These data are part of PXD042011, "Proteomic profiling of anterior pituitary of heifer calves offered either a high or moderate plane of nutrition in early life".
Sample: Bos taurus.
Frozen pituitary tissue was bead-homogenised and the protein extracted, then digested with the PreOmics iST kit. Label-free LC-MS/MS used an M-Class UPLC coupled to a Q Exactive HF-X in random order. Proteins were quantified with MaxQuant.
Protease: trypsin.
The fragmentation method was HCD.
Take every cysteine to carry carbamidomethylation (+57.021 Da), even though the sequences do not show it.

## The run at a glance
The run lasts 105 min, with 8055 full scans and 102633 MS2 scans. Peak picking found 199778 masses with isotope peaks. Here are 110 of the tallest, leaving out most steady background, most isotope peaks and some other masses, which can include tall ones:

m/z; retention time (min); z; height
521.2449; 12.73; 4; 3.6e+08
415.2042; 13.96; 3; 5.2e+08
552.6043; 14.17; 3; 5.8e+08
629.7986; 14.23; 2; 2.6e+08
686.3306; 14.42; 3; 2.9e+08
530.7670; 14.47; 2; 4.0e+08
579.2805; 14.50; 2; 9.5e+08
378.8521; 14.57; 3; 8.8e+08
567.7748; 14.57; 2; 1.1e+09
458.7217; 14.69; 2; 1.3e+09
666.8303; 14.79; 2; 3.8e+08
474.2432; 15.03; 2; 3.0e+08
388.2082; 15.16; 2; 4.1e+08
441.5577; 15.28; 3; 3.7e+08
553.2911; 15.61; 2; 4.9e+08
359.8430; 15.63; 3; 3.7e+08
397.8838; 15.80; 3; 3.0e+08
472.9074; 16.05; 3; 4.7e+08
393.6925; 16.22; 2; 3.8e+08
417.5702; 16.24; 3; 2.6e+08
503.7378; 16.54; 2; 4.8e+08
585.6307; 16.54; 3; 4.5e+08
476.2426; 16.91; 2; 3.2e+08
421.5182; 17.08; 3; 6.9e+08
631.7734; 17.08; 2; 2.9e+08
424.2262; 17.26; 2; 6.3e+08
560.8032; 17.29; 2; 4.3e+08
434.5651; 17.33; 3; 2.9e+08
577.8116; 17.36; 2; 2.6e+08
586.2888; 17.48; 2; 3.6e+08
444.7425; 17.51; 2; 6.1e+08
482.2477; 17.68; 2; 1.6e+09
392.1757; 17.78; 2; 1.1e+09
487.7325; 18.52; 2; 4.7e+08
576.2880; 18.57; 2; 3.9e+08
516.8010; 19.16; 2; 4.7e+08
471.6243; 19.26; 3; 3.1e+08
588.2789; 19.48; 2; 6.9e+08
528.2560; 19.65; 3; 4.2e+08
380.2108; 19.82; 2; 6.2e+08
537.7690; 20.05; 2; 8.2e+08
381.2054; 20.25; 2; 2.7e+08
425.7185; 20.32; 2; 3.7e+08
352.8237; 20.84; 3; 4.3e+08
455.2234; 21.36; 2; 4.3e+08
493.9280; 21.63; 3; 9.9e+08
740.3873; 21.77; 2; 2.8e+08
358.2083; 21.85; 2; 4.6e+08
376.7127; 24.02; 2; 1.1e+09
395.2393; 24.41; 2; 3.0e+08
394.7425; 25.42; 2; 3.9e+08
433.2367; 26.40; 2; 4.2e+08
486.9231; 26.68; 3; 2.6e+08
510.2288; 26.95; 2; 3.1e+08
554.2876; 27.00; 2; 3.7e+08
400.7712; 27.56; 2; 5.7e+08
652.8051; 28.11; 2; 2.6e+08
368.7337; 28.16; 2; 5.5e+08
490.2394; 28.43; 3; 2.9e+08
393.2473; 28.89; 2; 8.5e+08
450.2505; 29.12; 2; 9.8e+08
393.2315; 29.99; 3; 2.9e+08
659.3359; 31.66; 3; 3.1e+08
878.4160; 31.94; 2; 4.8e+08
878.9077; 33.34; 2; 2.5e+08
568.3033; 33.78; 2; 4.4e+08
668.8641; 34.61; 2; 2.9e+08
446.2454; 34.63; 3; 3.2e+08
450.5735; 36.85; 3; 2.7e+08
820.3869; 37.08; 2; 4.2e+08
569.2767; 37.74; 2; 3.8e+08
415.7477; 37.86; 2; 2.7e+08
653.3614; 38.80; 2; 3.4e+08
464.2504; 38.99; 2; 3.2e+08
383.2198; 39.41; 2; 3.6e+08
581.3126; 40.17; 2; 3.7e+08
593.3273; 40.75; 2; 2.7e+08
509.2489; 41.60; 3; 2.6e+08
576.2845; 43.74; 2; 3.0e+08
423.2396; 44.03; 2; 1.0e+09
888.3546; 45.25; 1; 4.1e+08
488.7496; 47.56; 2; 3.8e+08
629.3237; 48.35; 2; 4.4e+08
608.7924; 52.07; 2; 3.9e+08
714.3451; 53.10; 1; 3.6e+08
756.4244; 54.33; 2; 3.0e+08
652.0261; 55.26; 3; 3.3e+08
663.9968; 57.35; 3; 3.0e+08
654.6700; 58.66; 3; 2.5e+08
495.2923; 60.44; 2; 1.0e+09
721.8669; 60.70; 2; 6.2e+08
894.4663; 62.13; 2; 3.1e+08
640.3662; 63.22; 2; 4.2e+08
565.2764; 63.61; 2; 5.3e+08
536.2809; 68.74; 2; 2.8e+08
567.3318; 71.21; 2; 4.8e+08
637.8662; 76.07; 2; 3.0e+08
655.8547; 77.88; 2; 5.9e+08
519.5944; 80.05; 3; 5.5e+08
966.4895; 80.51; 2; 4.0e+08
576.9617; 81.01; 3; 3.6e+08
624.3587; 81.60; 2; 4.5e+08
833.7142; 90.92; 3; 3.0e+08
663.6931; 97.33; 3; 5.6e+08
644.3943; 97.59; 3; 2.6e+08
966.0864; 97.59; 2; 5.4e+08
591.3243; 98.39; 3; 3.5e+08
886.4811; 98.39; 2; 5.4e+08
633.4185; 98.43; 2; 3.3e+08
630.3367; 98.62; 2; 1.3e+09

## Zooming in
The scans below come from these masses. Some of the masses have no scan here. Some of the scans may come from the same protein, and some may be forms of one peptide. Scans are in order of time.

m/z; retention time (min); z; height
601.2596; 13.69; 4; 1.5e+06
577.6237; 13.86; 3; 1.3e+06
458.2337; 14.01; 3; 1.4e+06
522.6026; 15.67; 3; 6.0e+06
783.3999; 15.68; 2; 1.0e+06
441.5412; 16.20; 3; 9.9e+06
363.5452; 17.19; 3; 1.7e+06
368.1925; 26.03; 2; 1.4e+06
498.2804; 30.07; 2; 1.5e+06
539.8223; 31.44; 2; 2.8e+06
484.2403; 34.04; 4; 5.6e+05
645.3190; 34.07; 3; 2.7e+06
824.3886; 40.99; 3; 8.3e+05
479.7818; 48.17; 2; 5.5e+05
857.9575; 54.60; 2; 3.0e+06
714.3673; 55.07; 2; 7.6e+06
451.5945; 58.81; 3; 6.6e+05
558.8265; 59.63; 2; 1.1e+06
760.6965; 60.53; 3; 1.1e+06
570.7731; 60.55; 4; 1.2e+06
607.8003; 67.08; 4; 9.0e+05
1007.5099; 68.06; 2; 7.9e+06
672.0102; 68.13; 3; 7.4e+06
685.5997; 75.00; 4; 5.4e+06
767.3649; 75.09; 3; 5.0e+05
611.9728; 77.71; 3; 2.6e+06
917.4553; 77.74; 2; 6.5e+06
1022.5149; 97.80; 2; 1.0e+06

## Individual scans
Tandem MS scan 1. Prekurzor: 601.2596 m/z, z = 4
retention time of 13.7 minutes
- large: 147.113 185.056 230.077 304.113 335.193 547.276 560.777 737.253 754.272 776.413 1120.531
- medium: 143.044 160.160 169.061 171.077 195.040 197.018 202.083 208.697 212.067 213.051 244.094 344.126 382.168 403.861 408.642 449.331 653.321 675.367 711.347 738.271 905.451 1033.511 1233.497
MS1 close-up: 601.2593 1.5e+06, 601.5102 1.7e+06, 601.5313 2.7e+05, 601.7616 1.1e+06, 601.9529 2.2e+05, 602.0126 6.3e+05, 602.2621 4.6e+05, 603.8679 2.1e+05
Fragment annotation: {"y5": 547.276, "internal-DST": 304.113, "b7": 754.272, "b2": 230.077, "y3": 335.193, "y1": 147.113, "y11^2": 560.777, "y7": 776.413, "b7-NH3": 737.253, "y11": 1120.531, "b2-NH3": 213.051, "y6": 675.367, "b2-H2O": 212.067, "a2": 202.083, "y13^2": 653.321, "y8": 905.451, "y10": 1033.511, "internal-PMD": 344.126}
Potential peptides:
  DNSEHNGPMDGQSGAETKPDSTK, 0.99
From: Heat shock 70 kDa protein 4L (HSPA4L, A0A3Q1M7L5)

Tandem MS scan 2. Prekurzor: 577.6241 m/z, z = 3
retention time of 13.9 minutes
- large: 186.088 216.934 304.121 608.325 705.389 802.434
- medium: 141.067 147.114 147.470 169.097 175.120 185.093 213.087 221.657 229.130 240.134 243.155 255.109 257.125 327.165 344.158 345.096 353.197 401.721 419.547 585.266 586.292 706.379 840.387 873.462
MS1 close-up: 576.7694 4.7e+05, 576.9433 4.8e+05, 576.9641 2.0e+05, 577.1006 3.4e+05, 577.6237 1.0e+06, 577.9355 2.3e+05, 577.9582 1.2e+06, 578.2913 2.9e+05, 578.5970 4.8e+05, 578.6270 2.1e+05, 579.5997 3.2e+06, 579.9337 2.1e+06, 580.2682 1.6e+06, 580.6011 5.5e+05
Fragment annotation: {"y7": 802.434, "y5": 608.325, "y6": 705.389, "b3": 186.088, "y7^2": 401.721, "internal-SP": 185.093, "internal-PAA": 240.134, "y8": 873.462, "a4": 229.130, "b4": 257.125, "b5": 344.158, "y6^2": 353.197, "y1": 175.120, "internal-PA": 169.097, "b11-H2O": 840.387, "internal-ASPA": 327.165}
Potential peptides:
  AGGASPAASSTAPPPAQHR, 0.90
From: Interferon regulatory factor 2 binding protein 1 (IRF2BP1, A0AAA9SD49)

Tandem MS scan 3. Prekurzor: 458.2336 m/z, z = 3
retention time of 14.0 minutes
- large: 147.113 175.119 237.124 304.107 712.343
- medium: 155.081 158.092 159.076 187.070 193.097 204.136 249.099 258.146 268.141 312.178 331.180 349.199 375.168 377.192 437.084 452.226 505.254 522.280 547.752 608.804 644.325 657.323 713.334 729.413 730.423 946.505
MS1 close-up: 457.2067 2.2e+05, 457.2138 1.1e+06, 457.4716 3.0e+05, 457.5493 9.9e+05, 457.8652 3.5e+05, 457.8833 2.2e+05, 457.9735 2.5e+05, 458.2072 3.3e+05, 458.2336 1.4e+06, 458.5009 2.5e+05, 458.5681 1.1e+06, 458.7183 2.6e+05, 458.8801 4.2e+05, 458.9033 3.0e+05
Fragment annotation: {"y1": 175.119, "y5": 712.343, "b3": 377.192, "b5^2": 331.180, "a3": 349.199, "b4": 505.254, "y1-NH3": 158.092, "y9^2": 608.804, "y3": 452.226, "internal-PYN": 375.168, "b5-NH3": 644.325}
Potential peptides:
  RGYQRPYNYR, 0.99
From: a variant or close relative of Y-box-binding protein 1 (YBX1, P67808)

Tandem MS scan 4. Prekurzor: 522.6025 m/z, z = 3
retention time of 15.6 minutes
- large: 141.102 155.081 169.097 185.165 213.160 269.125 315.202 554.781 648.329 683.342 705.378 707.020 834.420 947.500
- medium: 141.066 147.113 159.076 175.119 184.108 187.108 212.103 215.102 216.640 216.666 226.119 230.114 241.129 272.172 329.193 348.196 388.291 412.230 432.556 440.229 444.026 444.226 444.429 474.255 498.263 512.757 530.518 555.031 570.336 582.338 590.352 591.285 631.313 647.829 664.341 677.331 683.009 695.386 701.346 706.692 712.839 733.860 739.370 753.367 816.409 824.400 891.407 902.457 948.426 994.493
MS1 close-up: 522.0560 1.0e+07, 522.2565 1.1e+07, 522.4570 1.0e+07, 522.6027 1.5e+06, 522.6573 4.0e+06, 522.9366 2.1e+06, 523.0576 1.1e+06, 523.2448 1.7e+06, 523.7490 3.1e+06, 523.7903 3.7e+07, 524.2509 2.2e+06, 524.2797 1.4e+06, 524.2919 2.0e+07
Fragment annotation: {"y3": 315.202, "y14^2": 733.860, "y1": 147.113, "a2": 187.108, "b14-H2O^2": 701.346, "y9": 902.457, "b6": 664.341, "b9": 994.493, "b2": 215.102}
Potential peptides:
  VDQALHTQTAADPAK, 0.90
From: Thimet oligopeptidase (THOP1, Q1JPJ8)

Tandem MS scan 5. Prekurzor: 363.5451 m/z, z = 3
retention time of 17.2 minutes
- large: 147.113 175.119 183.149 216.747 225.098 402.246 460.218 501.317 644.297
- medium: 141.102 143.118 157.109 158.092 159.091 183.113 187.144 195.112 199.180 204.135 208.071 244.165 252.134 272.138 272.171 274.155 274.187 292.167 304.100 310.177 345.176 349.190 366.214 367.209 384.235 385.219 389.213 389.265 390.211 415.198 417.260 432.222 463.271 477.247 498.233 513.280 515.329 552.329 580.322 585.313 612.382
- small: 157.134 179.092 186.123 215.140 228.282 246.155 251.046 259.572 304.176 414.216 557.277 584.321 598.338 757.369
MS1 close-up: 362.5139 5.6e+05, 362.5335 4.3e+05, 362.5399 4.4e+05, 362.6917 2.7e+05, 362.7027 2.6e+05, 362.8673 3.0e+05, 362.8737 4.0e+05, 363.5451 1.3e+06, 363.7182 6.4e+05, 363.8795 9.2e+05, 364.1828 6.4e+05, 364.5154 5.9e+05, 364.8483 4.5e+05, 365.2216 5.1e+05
Fragment annotation: {"y3": 402.246, "y1": 175.119, "b4-NH3": 460.218, "b4": 477.247, "y2": 274.187, "y1-NH3": 158.092, "y3-NH3": 385.219, "y5": 612.382, "y3-H2O": 384.235, "y4": 515.329, "b2": 292.167, "b2-H2O": 274.155, "b3": 349.190, "y1-H2O": 157.109, "b5-NH3": 557.277}
Potential peptides:
  KYGQPIQVR, 0.99
From: Heat shock 70 kDa protein 4L (HSPA4L, A0A3Q1M7L5)

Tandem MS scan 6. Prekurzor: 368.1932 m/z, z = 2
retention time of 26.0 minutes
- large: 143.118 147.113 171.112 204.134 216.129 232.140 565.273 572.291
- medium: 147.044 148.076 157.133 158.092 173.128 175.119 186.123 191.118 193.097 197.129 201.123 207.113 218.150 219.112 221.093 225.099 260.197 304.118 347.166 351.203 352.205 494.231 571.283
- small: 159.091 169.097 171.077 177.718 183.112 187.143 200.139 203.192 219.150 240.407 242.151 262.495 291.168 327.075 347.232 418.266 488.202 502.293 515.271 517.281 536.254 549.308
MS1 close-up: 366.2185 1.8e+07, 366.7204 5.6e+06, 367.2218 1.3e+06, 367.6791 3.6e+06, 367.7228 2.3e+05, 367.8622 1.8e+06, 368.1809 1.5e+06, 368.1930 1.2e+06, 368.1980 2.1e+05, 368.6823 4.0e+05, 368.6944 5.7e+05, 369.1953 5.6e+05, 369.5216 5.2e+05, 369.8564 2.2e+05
Fragment annotation: {"a2": 143.118, "y2": 232.140, "y5": 565.273, "b2": 171.112, "y1": 175.119, "y4": 494.231, "y3": 347.166, "internal-AF-CO": 191.118, "internal-AF": 219.112, "y1-NH3": 158.092, "b3": 242.151}
Potential peptides:
  GLAFDGR, 0.95
From: Thimet oligopeptidase (THOP1, Q1JPJ8)

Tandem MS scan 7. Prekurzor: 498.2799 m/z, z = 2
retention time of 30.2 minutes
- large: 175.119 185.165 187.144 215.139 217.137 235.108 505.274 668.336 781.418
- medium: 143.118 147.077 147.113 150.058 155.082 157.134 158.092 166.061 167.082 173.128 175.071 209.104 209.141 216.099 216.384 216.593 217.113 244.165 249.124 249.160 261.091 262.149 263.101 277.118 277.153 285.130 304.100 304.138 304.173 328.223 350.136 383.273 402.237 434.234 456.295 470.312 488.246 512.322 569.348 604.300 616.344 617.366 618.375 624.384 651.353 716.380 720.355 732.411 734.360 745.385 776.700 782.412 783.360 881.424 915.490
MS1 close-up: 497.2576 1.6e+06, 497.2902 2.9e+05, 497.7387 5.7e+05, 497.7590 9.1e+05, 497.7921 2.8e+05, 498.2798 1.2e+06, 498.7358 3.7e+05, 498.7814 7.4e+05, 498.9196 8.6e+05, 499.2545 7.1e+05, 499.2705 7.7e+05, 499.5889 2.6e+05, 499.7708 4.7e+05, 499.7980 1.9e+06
Fragment annotation: {"a2": 187.144, "y6": 668.336, "b2": 215.139, "y7": 781.418, "y5": 505.274, "internal-YA": 235.108, "y1": 175.119, "y5-NH3": 488.246, "internal-IY-CO": 249.160, "y4": 434.234, "y2": 262.149, "internal-IY": 277.153, "y1-NH3": 158.092, "b3": 328.223}
Potential peptides:
  TLIYAATSR, 0.99
From: a variant or close relative of IGL@ protein (IGL@, Q3T101)

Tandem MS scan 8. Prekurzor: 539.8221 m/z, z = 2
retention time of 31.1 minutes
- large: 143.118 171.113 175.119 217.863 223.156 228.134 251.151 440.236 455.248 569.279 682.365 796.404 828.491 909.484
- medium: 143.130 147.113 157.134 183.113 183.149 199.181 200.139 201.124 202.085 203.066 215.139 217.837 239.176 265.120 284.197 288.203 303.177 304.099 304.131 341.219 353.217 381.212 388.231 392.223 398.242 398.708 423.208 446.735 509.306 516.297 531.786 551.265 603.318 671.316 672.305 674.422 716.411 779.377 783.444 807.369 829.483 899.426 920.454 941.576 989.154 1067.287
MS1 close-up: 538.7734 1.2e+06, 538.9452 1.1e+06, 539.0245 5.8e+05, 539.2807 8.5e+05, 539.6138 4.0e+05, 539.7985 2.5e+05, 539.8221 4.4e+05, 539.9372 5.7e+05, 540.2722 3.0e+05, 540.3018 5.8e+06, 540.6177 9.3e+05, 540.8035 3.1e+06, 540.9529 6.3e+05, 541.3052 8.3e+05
Fragment annotation: {"y1": 175.119, "y8": 828.491, "a2": 223.156, "b2": 251.151, "y9": 941.576, "y2": 288.203}
Potential peptides:
  HLLGVEAALR, 0.60
From: Ras GTPase-activating protein 4B (RASA4B, A0A3Q1MDD9), if the peptide is right

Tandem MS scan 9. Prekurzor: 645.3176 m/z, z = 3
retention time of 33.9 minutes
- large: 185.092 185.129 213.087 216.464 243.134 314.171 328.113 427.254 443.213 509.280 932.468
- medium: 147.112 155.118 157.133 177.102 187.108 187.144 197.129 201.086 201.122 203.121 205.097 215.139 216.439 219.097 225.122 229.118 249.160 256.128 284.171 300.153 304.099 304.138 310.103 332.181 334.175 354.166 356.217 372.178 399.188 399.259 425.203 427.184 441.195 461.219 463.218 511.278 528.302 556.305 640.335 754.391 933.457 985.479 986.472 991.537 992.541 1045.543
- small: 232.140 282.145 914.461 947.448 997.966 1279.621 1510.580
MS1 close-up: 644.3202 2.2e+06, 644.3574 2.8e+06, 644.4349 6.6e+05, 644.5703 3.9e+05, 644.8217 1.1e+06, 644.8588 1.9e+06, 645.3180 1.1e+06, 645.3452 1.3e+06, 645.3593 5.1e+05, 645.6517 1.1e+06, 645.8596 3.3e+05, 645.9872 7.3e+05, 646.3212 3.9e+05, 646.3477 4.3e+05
Fragment annotation: {"b3": 328.113, "a2": 185.092, "y8": 932.468, "b2": 213.087, "y4": 509.280, "internal-DVEV": 443.213, "y9": 1045.543, "y1": 147.112, "a4": 399.188, "b4": 427.184, "b3-H2O": 310.103, "y11^2": 640.335, "y13^2": 754.391, "internal-EVA": 300.153, "internal-EVAY": 463.218, "internal-VAY": 334.175, "internal-PDVE": 441.195, "y2": 284.171, "internal-EVA-H2O": 282.145, "y8-H2O": 914.461}
Potential peptides:
  DPDVEVAYIGTQHPQHK, 0.99
From: Trans-1,2-dihydrobenzene-1,2-diol dehydrogenase (DHDH, Q148L6)

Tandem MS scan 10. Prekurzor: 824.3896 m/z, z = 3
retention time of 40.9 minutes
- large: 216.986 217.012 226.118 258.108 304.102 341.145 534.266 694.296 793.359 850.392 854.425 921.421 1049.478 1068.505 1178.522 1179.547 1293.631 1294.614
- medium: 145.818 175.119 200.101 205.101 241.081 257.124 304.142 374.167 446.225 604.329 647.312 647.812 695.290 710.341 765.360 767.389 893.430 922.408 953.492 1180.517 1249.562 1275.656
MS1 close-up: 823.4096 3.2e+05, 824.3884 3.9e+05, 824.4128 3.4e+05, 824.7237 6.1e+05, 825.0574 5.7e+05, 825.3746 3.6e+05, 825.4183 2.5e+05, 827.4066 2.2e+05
Fragment annotation: {"b10": 1178.522, "y11": 1293.631, "y7": 854.425, "y10-NH3": 1179.547, "internal-PQD": 341.145, "b8": 921.421, "b7": 850.392, "b9": 1049.478, "internal-QE": 258.108, "y9": 1068.505, "internal-PQ": 226.118, "b6": 793.359, "b5": 694.296, "b4": 534.266, "y6": 767.389, "internal-AQ": 200.101, "a8": 893.430, "y11^2 isotope": 647.812, "internal-GAQ": 257.124, "y5": 604.329, "y8": 953.492, "y11^2": 647.312}
Potential peptides:
  RVYDCVGAQEPQDVSYENTLK, 0.99
From: Thimet oligopeptidase (THOP1, Q1JPJ8)

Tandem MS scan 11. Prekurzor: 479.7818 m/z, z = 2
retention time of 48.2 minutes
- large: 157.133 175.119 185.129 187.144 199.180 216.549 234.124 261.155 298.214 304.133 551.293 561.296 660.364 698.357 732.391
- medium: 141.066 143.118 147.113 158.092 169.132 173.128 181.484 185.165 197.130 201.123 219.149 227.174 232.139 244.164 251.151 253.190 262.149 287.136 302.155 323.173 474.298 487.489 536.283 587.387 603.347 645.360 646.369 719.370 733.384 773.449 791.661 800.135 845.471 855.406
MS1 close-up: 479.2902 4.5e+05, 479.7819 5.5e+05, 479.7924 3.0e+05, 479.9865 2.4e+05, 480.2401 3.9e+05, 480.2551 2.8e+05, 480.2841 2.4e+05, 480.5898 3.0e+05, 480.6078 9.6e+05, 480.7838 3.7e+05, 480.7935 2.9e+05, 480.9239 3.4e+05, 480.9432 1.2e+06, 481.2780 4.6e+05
Fragment annotation: {"y6": 732.391, "a2": 199.180, "y1": 175.119, "y7": 845.471, "b2": 227.174, "y5": 603.347, "y1-NH3": 158.092, "y4": 474.298, "y2": 262.149}
Potential peptides:
  LLEELVSR, 0.90
From: TBC1 domain family member 22A (TBC1D22A, A0A3Q1M7I1)
Looks chimeric with: IALVITDGR, 2+, precursor 479.29. Ions: b2 185.129, y2 232.139, b3 298.214, y5 561.296, y6 660.364, y7 773.449

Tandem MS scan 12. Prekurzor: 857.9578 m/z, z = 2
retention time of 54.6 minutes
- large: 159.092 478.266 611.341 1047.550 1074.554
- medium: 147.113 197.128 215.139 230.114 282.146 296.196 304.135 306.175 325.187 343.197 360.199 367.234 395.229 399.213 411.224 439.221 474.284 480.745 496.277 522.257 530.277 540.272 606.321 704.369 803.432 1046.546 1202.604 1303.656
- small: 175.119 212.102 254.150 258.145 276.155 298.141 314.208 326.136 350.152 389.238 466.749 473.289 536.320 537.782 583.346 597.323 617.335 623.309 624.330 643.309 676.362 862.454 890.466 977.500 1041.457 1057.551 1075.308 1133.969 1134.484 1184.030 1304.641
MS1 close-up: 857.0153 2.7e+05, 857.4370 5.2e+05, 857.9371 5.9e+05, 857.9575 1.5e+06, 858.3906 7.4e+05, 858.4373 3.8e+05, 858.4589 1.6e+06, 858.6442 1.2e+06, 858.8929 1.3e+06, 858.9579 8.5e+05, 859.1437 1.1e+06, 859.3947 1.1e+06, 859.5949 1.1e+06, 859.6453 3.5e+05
Fragment annotation: {"y11": 1074.554, "b5-NH3": 496.277, "b4-NH3": 395.229, "y7": 704.369, "b3-NH3": 282.146, "y10-NH3^2": 480.745, "internal-VLT-H2O": 296.196, "y12": 1202.604, "internal-LTQ-H2O": 325.187, "y8": 803.432, "y3": 360.199, "y13": 1303.656, "internal-LTQ": 343.197, "internal-GSL": 258.145, "y9": 890.466, "y11^2": 537.782, "y1": 175.119, "y6": 617.335, "b6-NH3": 624.330, "y4": 473.289, "y10": 977.500, "internal-VLT": 314.208}
Potential peptides:
  QAVLTQPSSVSGSLGQR, 0.99
From: IGL@ protein (IGL@, Q3T101)

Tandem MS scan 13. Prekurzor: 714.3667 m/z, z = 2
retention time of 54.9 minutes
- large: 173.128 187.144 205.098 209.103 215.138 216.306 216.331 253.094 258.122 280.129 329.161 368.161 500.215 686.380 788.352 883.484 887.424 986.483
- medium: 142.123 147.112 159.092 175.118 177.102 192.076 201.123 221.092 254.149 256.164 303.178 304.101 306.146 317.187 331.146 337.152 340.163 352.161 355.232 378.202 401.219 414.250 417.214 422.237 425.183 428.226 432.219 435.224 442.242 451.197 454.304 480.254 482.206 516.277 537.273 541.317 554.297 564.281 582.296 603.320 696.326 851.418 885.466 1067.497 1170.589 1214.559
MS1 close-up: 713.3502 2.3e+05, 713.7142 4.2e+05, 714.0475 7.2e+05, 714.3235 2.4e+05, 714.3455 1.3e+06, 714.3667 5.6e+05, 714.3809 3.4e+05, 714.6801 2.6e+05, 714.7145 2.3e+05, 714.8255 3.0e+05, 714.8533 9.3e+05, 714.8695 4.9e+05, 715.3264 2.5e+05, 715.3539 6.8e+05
Fragment annotation: {"y7": 788.352, "y8": 887.424, "b3": 329.161, "b2": 258.122, "y9": 986.483, "immonium W": 159.092, "y6-H2O^2": 337.152, "b5": 541.317, "y1": 175.118, "b4": 442.242, "internal-AALV": 355.232, "internal-AAL": 256.164, "y3": 432.219, "y11": 1170.589, "y2": 303.178, "a4": 414.250}
Potential peptides:
  WAALVVPSGDEQR, 0.98
From: BOLA class I histocompatibility antigen, alpha chain BL3-6 (P13752)

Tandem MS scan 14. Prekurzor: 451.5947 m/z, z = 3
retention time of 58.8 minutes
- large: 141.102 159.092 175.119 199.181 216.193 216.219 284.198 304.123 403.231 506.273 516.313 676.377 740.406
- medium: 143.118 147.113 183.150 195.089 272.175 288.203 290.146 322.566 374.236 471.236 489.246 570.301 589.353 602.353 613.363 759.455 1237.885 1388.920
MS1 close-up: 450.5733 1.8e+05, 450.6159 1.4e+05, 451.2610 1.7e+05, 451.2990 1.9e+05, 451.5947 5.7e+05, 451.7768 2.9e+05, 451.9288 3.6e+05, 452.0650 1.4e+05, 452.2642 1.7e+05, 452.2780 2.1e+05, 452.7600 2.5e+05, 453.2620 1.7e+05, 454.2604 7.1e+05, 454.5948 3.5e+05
Fragment annotation: {"y3": 403.231, "y1": 175.119, "y4": 516.313, "b7": 740.406, "b5": 570.301, "y2": 290.146, "y5": 613.363, "b4": 471.236}
Potential peptides:
  YLHGVLGPIIDR, 0.99
From: Ras GTPase-activating protein 4B (RASA4B, A0A3Q1MDD9)

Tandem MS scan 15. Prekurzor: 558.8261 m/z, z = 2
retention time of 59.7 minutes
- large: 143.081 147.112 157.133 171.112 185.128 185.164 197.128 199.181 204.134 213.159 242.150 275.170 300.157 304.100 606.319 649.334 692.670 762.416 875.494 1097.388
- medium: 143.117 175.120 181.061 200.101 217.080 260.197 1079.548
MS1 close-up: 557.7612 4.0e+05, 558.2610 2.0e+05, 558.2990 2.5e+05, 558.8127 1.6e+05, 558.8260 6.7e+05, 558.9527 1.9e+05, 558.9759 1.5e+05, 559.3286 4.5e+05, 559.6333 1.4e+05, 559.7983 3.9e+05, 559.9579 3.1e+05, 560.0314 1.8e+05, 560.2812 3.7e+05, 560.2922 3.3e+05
Fragment annotation: {"b3": 242.150, "y7": 762.416, "y8": 875.494, "y1": 147.112, "y6": 649.334, "internal-VL-CO": 185.164, "internal-VL": 213.159, "b2": 143.081, "y2": 204.134, "y3": 275.170, "internal-AV": 171.112, "internal-AV-CO": 143.117}
Potential peptides:
  AAVLLCLTAGK, 0.99
From: Trans-1,2-dihydrobenzene-1,2-diol dehydrogenase (DHDH, Q148L6)

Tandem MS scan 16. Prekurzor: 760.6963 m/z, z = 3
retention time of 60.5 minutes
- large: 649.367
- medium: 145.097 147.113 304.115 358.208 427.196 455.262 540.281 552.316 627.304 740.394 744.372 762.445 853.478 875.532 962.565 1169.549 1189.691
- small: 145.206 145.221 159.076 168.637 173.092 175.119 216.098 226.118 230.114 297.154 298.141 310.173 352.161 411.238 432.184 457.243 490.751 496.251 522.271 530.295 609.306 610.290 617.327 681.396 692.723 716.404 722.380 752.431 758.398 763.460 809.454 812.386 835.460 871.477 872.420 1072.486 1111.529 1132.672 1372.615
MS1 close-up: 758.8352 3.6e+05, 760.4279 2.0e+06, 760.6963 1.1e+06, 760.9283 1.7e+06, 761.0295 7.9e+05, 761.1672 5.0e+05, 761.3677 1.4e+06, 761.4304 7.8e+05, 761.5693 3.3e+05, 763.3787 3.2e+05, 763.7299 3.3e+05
Fragment annotation: {"y10": 1169.549, "y1": 147.113, "b10": 1111.529, "b9^2": 490.751, "y9": 1072.486, "y3": 457.243, "y7": 872.420, "y2": 310.173}
Potential peptides:
  GNKPDFHLAMPAEQAESFYK, 0.90
From: D-aminoacyl-tRNA deacylase 1 (DTD1, Q2T9V8)
Looks chimeric with: TAGTGGLSLLPPPPGGK, 2+, precursor 760.43. Ions: b2 173.092, b3 230.114, y4 358.208, y5 455.262, y6 552.316, y7 649.367, b9 758.398, y8 762.445, y9 875.532, y10 962.565, y12 1132.672, y13 1189.691

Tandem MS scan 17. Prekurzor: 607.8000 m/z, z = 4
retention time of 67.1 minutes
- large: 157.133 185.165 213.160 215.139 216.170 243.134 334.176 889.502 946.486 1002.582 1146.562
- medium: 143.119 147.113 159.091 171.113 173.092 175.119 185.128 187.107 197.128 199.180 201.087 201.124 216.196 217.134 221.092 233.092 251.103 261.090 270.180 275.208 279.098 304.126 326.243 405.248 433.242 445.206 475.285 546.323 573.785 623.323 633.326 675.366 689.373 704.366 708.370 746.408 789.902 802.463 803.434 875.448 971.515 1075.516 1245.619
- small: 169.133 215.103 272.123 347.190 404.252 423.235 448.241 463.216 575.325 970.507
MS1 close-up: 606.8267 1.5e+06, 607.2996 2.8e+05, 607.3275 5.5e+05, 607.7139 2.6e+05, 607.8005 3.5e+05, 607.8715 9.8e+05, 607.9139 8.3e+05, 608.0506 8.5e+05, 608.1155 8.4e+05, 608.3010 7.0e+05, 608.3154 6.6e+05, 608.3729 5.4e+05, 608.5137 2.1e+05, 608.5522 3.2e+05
Fragment annotation: {"b2": 279.098, "y2": 275.208, "y1": 147.113, "a2": 251.103, "y5": 704.366, "b2-H2O": 261.090, "y6": 803.434, "y4": 575.325}
Potential peptides:
  YDVGGGERFDSLTDLVEHYKK, 0.90
From: Tyrosine-protein phosphatase non-receptor type (PTPN11, A0AAA9ST00)
Looks chimeric with: VIISLQLTAEK, 2+, precursor 607.87. Ions: b2 213.160, b3 326.243, y3 347.190, y4 448.241, y7 802.463, y9 1002.582

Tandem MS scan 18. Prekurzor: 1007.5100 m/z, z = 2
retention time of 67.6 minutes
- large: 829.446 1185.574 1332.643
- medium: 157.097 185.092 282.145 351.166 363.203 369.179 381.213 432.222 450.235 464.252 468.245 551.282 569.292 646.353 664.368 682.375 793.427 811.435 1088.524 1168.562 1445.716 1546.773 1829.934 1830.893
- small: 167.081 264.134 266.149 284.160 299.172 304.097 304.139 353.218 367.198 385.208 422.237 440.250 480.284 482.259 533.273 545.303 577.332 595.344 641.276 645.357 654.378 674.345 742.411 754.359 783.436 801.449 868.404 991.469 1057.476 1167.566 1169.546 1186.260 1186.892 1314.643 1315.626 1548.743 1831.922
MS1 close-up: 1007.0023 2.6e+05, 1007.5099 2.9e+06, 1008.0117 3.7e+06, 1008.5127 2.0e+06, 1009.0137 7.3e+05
Fragment annotation: {"y11": 1185.574, "b8": 829.446, "y12": 1332.643, "b8-H2O": 811.435, "a2": 157.097, "b7": 682.375, "b5-H2O": 450.235, "b2": 185.092, "b7-H2O": 664.368, "y14": 1546.773, "internal-PPSV": 381.213, "b3": 282.145, "b5": 468.245, "y17": 1829.934, "y10": 1088.524, "y13": 1445.716, "b4-H2O": 351.166, "b6-H2O": 551.282, "b6": 569.292, "y4": 432.222, "b4": 369.179, "b3-H2O": 264.134, "internal-PPSVT": 482.259, "a8": 801.449, "y11-H2O": 1167.566, "a5": 440.250, "y5": 545.303, "internal-PPSVTL": 595.344, "y9": 991.469, "a7": 654.378, "y6": 674.345, "internal-PSV-H2O": 266.149, "internal-PPSTEE": 641.276, "internal-PSV": 284.160, "y12-NH3": 1315.626, "b2-H2O": 167.081, "internal-PSVTLF": 645.357, "internal-PSVT": 385.208, "y12-H2O": 1314.643}
Potential peptides:
  SPPSVTLFPPSTEELNGNK, 0.99
From: IGL@ protein (IGL@, Q3T101)

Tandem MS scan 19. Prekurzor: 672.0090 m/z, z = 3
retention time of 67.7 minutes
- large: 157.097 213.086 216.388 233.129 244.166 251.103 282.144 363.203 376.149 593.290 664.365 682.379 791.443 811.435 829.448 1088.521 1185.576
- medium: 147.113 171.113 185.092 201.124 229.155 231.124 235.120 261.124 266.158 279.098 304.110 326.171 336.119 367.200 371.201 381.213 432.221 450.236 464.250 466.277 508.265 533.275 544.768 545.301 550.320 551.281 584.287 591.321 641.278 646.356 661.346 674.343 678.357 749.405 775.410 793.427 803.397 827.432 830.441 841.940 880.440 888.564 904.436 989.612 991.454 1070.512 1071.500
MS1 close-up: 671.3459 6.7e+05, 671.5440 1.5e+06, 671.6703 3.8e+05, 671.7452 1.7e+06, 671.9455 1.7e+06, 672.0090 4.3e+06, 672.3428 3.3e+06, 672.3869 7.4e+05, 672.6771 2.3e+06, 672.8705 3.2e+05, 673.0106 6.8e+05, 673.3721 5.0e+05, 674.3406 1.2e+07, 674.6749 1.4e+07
Same neutral mass as scan 18, in a different charge state and at about the same time. Recurring here: scan 18's b7, b8, y4, y5, y6, y9, y10 and y11.
Fragment annotation: {"y11^2": 593.290, "y10": 1088.521, "b8": 829.448, "b8-H2O": 811.435, "b7": 682.379, "y11": 1185.576, "a2": 157.097, "b7-H2O": 664.365, "b3": 282.144, "y9": 991.454, "internal-PPSV": 381.213, "b2": 185.092, "internal-VT": 201.124, "y10^2": 544.768, "b5-H2O": 450.236, "y1": 147.113, "y8": 904.436, "y4": 432.221, "y5": 545.301, "y6": 674.343, "b6-H2O": 551.281, "y11-H2O^2": 584.287, "internal-PPSTEE": 641.278, "y10-H2O": 1070.512, "y10-NH3": 1071.500, "y7": 803.397}
Potential peptides:
  SPPSVTLFPPSTEELNGNK, 0.98
From: IGL@ protein (IGL@, Q3T101)

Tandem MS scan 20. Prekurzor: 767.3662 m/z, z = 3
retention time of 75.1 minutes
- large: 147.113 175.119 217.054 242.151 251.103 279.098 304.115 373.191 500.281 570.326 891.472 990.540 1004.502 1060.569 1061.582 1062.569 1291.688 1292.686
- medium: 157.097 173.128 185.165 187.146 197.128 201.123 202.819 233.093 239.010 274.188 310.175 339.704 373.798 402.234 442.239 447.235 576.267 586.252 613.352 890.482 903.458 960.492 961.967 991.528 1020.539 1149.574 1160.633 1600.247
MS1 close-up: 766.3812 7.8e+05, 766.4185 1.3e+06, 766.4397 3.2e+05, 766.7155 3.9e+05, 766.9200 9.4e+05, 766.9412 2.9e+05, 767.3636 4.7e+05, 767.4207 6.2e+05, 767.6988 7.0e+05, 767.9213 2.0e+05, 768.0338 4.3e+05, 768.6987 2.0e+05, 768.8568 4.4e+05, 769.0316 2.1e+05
Relative to scan 17, the neutral mass is about 128.09 Da lighter. The peaks in common include scan 17's b2 and y1. Moved by the same mass: scan 17's y4 to 447.235 (y3 here).
Fragment annotation: {"b2": 279.098, "a2": 251.103, "y1": 147.113, "y8": 1004.502, "y7": 903.458, "y2": 310.175, "y17^2": 961.967, "y3": 447.235}
Potential peptides:
  YDVGGGERFDSLTDLVEHYK, 0.90
From: Tyrosine-protein phosphatase non-receptor type (PTPN11, A0AAA9ST00)

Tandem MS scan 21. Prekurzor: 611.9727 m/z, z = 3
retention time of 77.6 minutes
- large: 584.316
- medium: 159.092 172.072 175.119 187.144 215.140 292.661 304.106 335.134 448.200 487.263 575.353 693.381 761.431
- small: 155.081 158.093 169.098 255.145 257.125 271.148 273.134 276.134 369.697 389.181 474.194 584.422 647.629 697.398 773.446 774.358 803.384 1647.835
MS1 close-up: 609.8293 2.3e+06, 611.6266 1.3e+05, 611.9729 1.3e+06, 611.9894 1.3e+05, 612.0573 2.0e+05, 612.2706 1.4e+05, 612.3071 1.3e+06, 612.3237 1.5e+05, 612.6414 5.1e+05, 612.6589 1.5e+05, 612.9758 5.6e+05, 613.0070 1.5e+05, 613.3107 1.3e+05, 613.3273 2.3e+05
Fragment annotation: {"y6": 584.316, "b3": 335.134, "y5": 487.263, "immonium W": 159.092, "b2": 172.072, "y6^2": 292.661, "y1": 175.119, "internal-NWF": 448.200, "y2-NH3": 255.145, "y7": 697.398, "internal-FQ": 276.134, "internal-AP": 169.098, "internal-PG": 155.081, "internal-QQ": 257.125, "y1-NH3": 158.093}
Potential peptides:
  GNYVNWFQQIPGSAPR, 0.90
From: a variant or close relative of IGL@ protein (IGL@, Q3T101)

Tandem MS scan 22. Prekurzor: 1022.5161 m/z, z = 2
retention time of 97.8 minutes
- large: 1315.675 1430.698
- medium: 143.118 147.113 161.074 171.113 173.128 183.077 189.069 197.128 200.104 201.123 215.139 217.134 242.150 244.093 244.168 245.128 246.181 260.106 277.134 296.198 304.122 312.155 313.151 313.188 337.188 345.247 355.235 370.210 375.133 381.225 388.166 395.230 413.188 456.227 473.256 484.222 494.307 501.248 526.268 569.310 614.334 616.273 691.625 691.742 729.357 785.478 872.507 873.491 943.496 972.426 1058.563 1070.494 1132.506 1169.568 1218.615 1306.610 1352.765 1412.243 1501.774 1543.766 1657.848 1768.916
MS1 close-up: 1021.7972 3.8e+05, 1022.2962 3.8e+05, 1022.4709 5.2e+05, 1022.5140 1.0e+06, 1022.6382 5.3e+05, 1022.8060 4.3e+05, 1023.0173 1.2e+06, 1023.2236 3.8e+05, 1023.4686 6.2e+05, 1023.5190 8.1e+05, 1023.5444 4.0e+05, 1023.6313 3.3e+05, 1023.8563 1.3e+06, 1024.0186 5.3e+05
Fragment annotation: {"y11": 1315.675, "y12": 1430.698, "y8": 872.507, "b5": 501.248, "y7": 785.478, "y13": 1543.766, "b2": 189.069, "internal-AQ": 200.104, "b4": 388.166, "b6": 614.334, "y1": 147.113, "b5-NH3": 484.222, "b3": 260.106, "b7": 729.357, "internal-AQL": 313.188, "y2": 246.181, "a5": 473.256, "internal-QL": 242.150, "internal-QLL": 355.235, "y3": 345.247, "a2": 161.074, "y10": 1218.615}
Potential peptides:
  GMAQLLDPCWSPTELVVK, 0.99
From: Trans-1,2-dihydrobenzene-1,2-diol dehydrogenase (DHDH, Q148L6)

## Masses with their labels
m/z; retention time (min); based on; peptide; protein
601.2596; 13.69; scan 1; DNSEHNGPMDGQSGAETKPDSTK; HSPA4L
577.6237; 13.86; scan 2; AGGASPAASSTAPPPAQHR; IRF2BP1
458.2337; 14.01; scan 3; RGYQRPYNYR; a variant or close relative of YBX1
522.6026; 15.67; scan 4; VDQALHTQTAADPAK; THOP1
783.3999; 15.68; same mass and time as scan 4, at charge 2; VDQALHTQTAADPAK; THOP1
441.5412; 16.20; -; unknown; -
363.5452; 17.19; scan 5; KYGQPIQVR; HSPA4L
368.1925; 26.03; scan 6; GLAFDGR; THOP1
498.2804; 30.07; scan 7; TLIYAATSR; a variant or close relative of IGL@
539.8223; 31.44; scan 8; HLLGVEAALR (uncertain); RASA4B, if the peptide is right
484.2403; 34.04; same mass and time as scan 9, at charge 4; DPDVEVAYIGTQHPQHK; DHDH
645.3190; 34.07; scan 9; DPDVEVAYIGTQHPQHK; DHDH
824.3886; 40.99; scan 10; RVYDCVGAQEPQDVSYENTLK; THOP1
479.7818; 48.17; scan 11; LLEELVSR; TBC1D22A
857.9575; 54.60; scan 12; QAVLTQPSSVSGSLGQR; IGL@
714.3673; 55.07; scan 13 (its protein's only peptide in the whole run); WAALVVPSGDEQR; BOLA class I histocompatibility antigen, alpha chain BL3-6 (P13752) (rests on one peptide)
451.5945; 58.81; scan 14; YLHGVLGPIIDR; RASA4B
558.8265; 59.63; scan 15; AAVLLCLTAGK; DHDH
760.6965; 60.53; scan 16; GNKPDFHLAMPAEQAESFYK; DTD1
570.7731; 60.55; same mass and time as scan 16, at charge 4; GNKPDFHLAMPAEQAESFYK; DTD1
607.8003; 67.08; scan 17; YDVGGGERFDSLTDLVEHYKK; PTPN11
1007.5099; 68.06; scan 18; SPPSVTLFPPSTEELNGNK; IGL@
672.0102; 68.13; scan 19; SPPSVTLFPPSTEELNGNK; IGL@
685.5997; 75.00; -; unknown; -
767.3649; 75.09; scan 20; YDVGGGERFDSLTDLVEHYK; PTPN11
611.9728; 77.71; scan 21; GNYVNWFQQIPGSAPR; a variant or close relative of IGL@
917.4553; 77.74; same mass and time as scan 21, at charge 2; GNYVNWFQQIPGSAPR; a variant or close relative of IGL@
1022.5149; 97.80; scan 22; GMAQLLDPCWSPTELVVK; DHDH

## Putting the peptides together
- Scans 1 and 5: 2 peptides of Heat shock 70 kDa protein 4L (HSPA4L, A0A3Q1M7L5). These scans cover residues 867-875 and 986-1008 of its 1023 residues.
- Scans 4, 6 and 10: 3 peptides of Thimet oligopeptidase (THOP1, Q1JPJ8). These scans cover residues 46-66, 325-331 and 560-574 of its 687 residues.
- Scans 7, 12, 18, 19 and 21: 4 peptides of IGL@ protein (IGL@, Q3T101) or of its close relatives.
- Scans 9, 15 and 22: 3 peptides of Trans-1,2-dihydrobenzene-1,2-diol dehydrogenase (DHDH, Q148L6). These scans cover residues 64-91 and 245-262 of its 335 residues.
- Scans 17 and 20: 2 peptides of Tyrosine-protein phosphatase non-receptor type (PTPN11, A0AAA9ST00). These scans cover residues 184-204 of its 598 residues.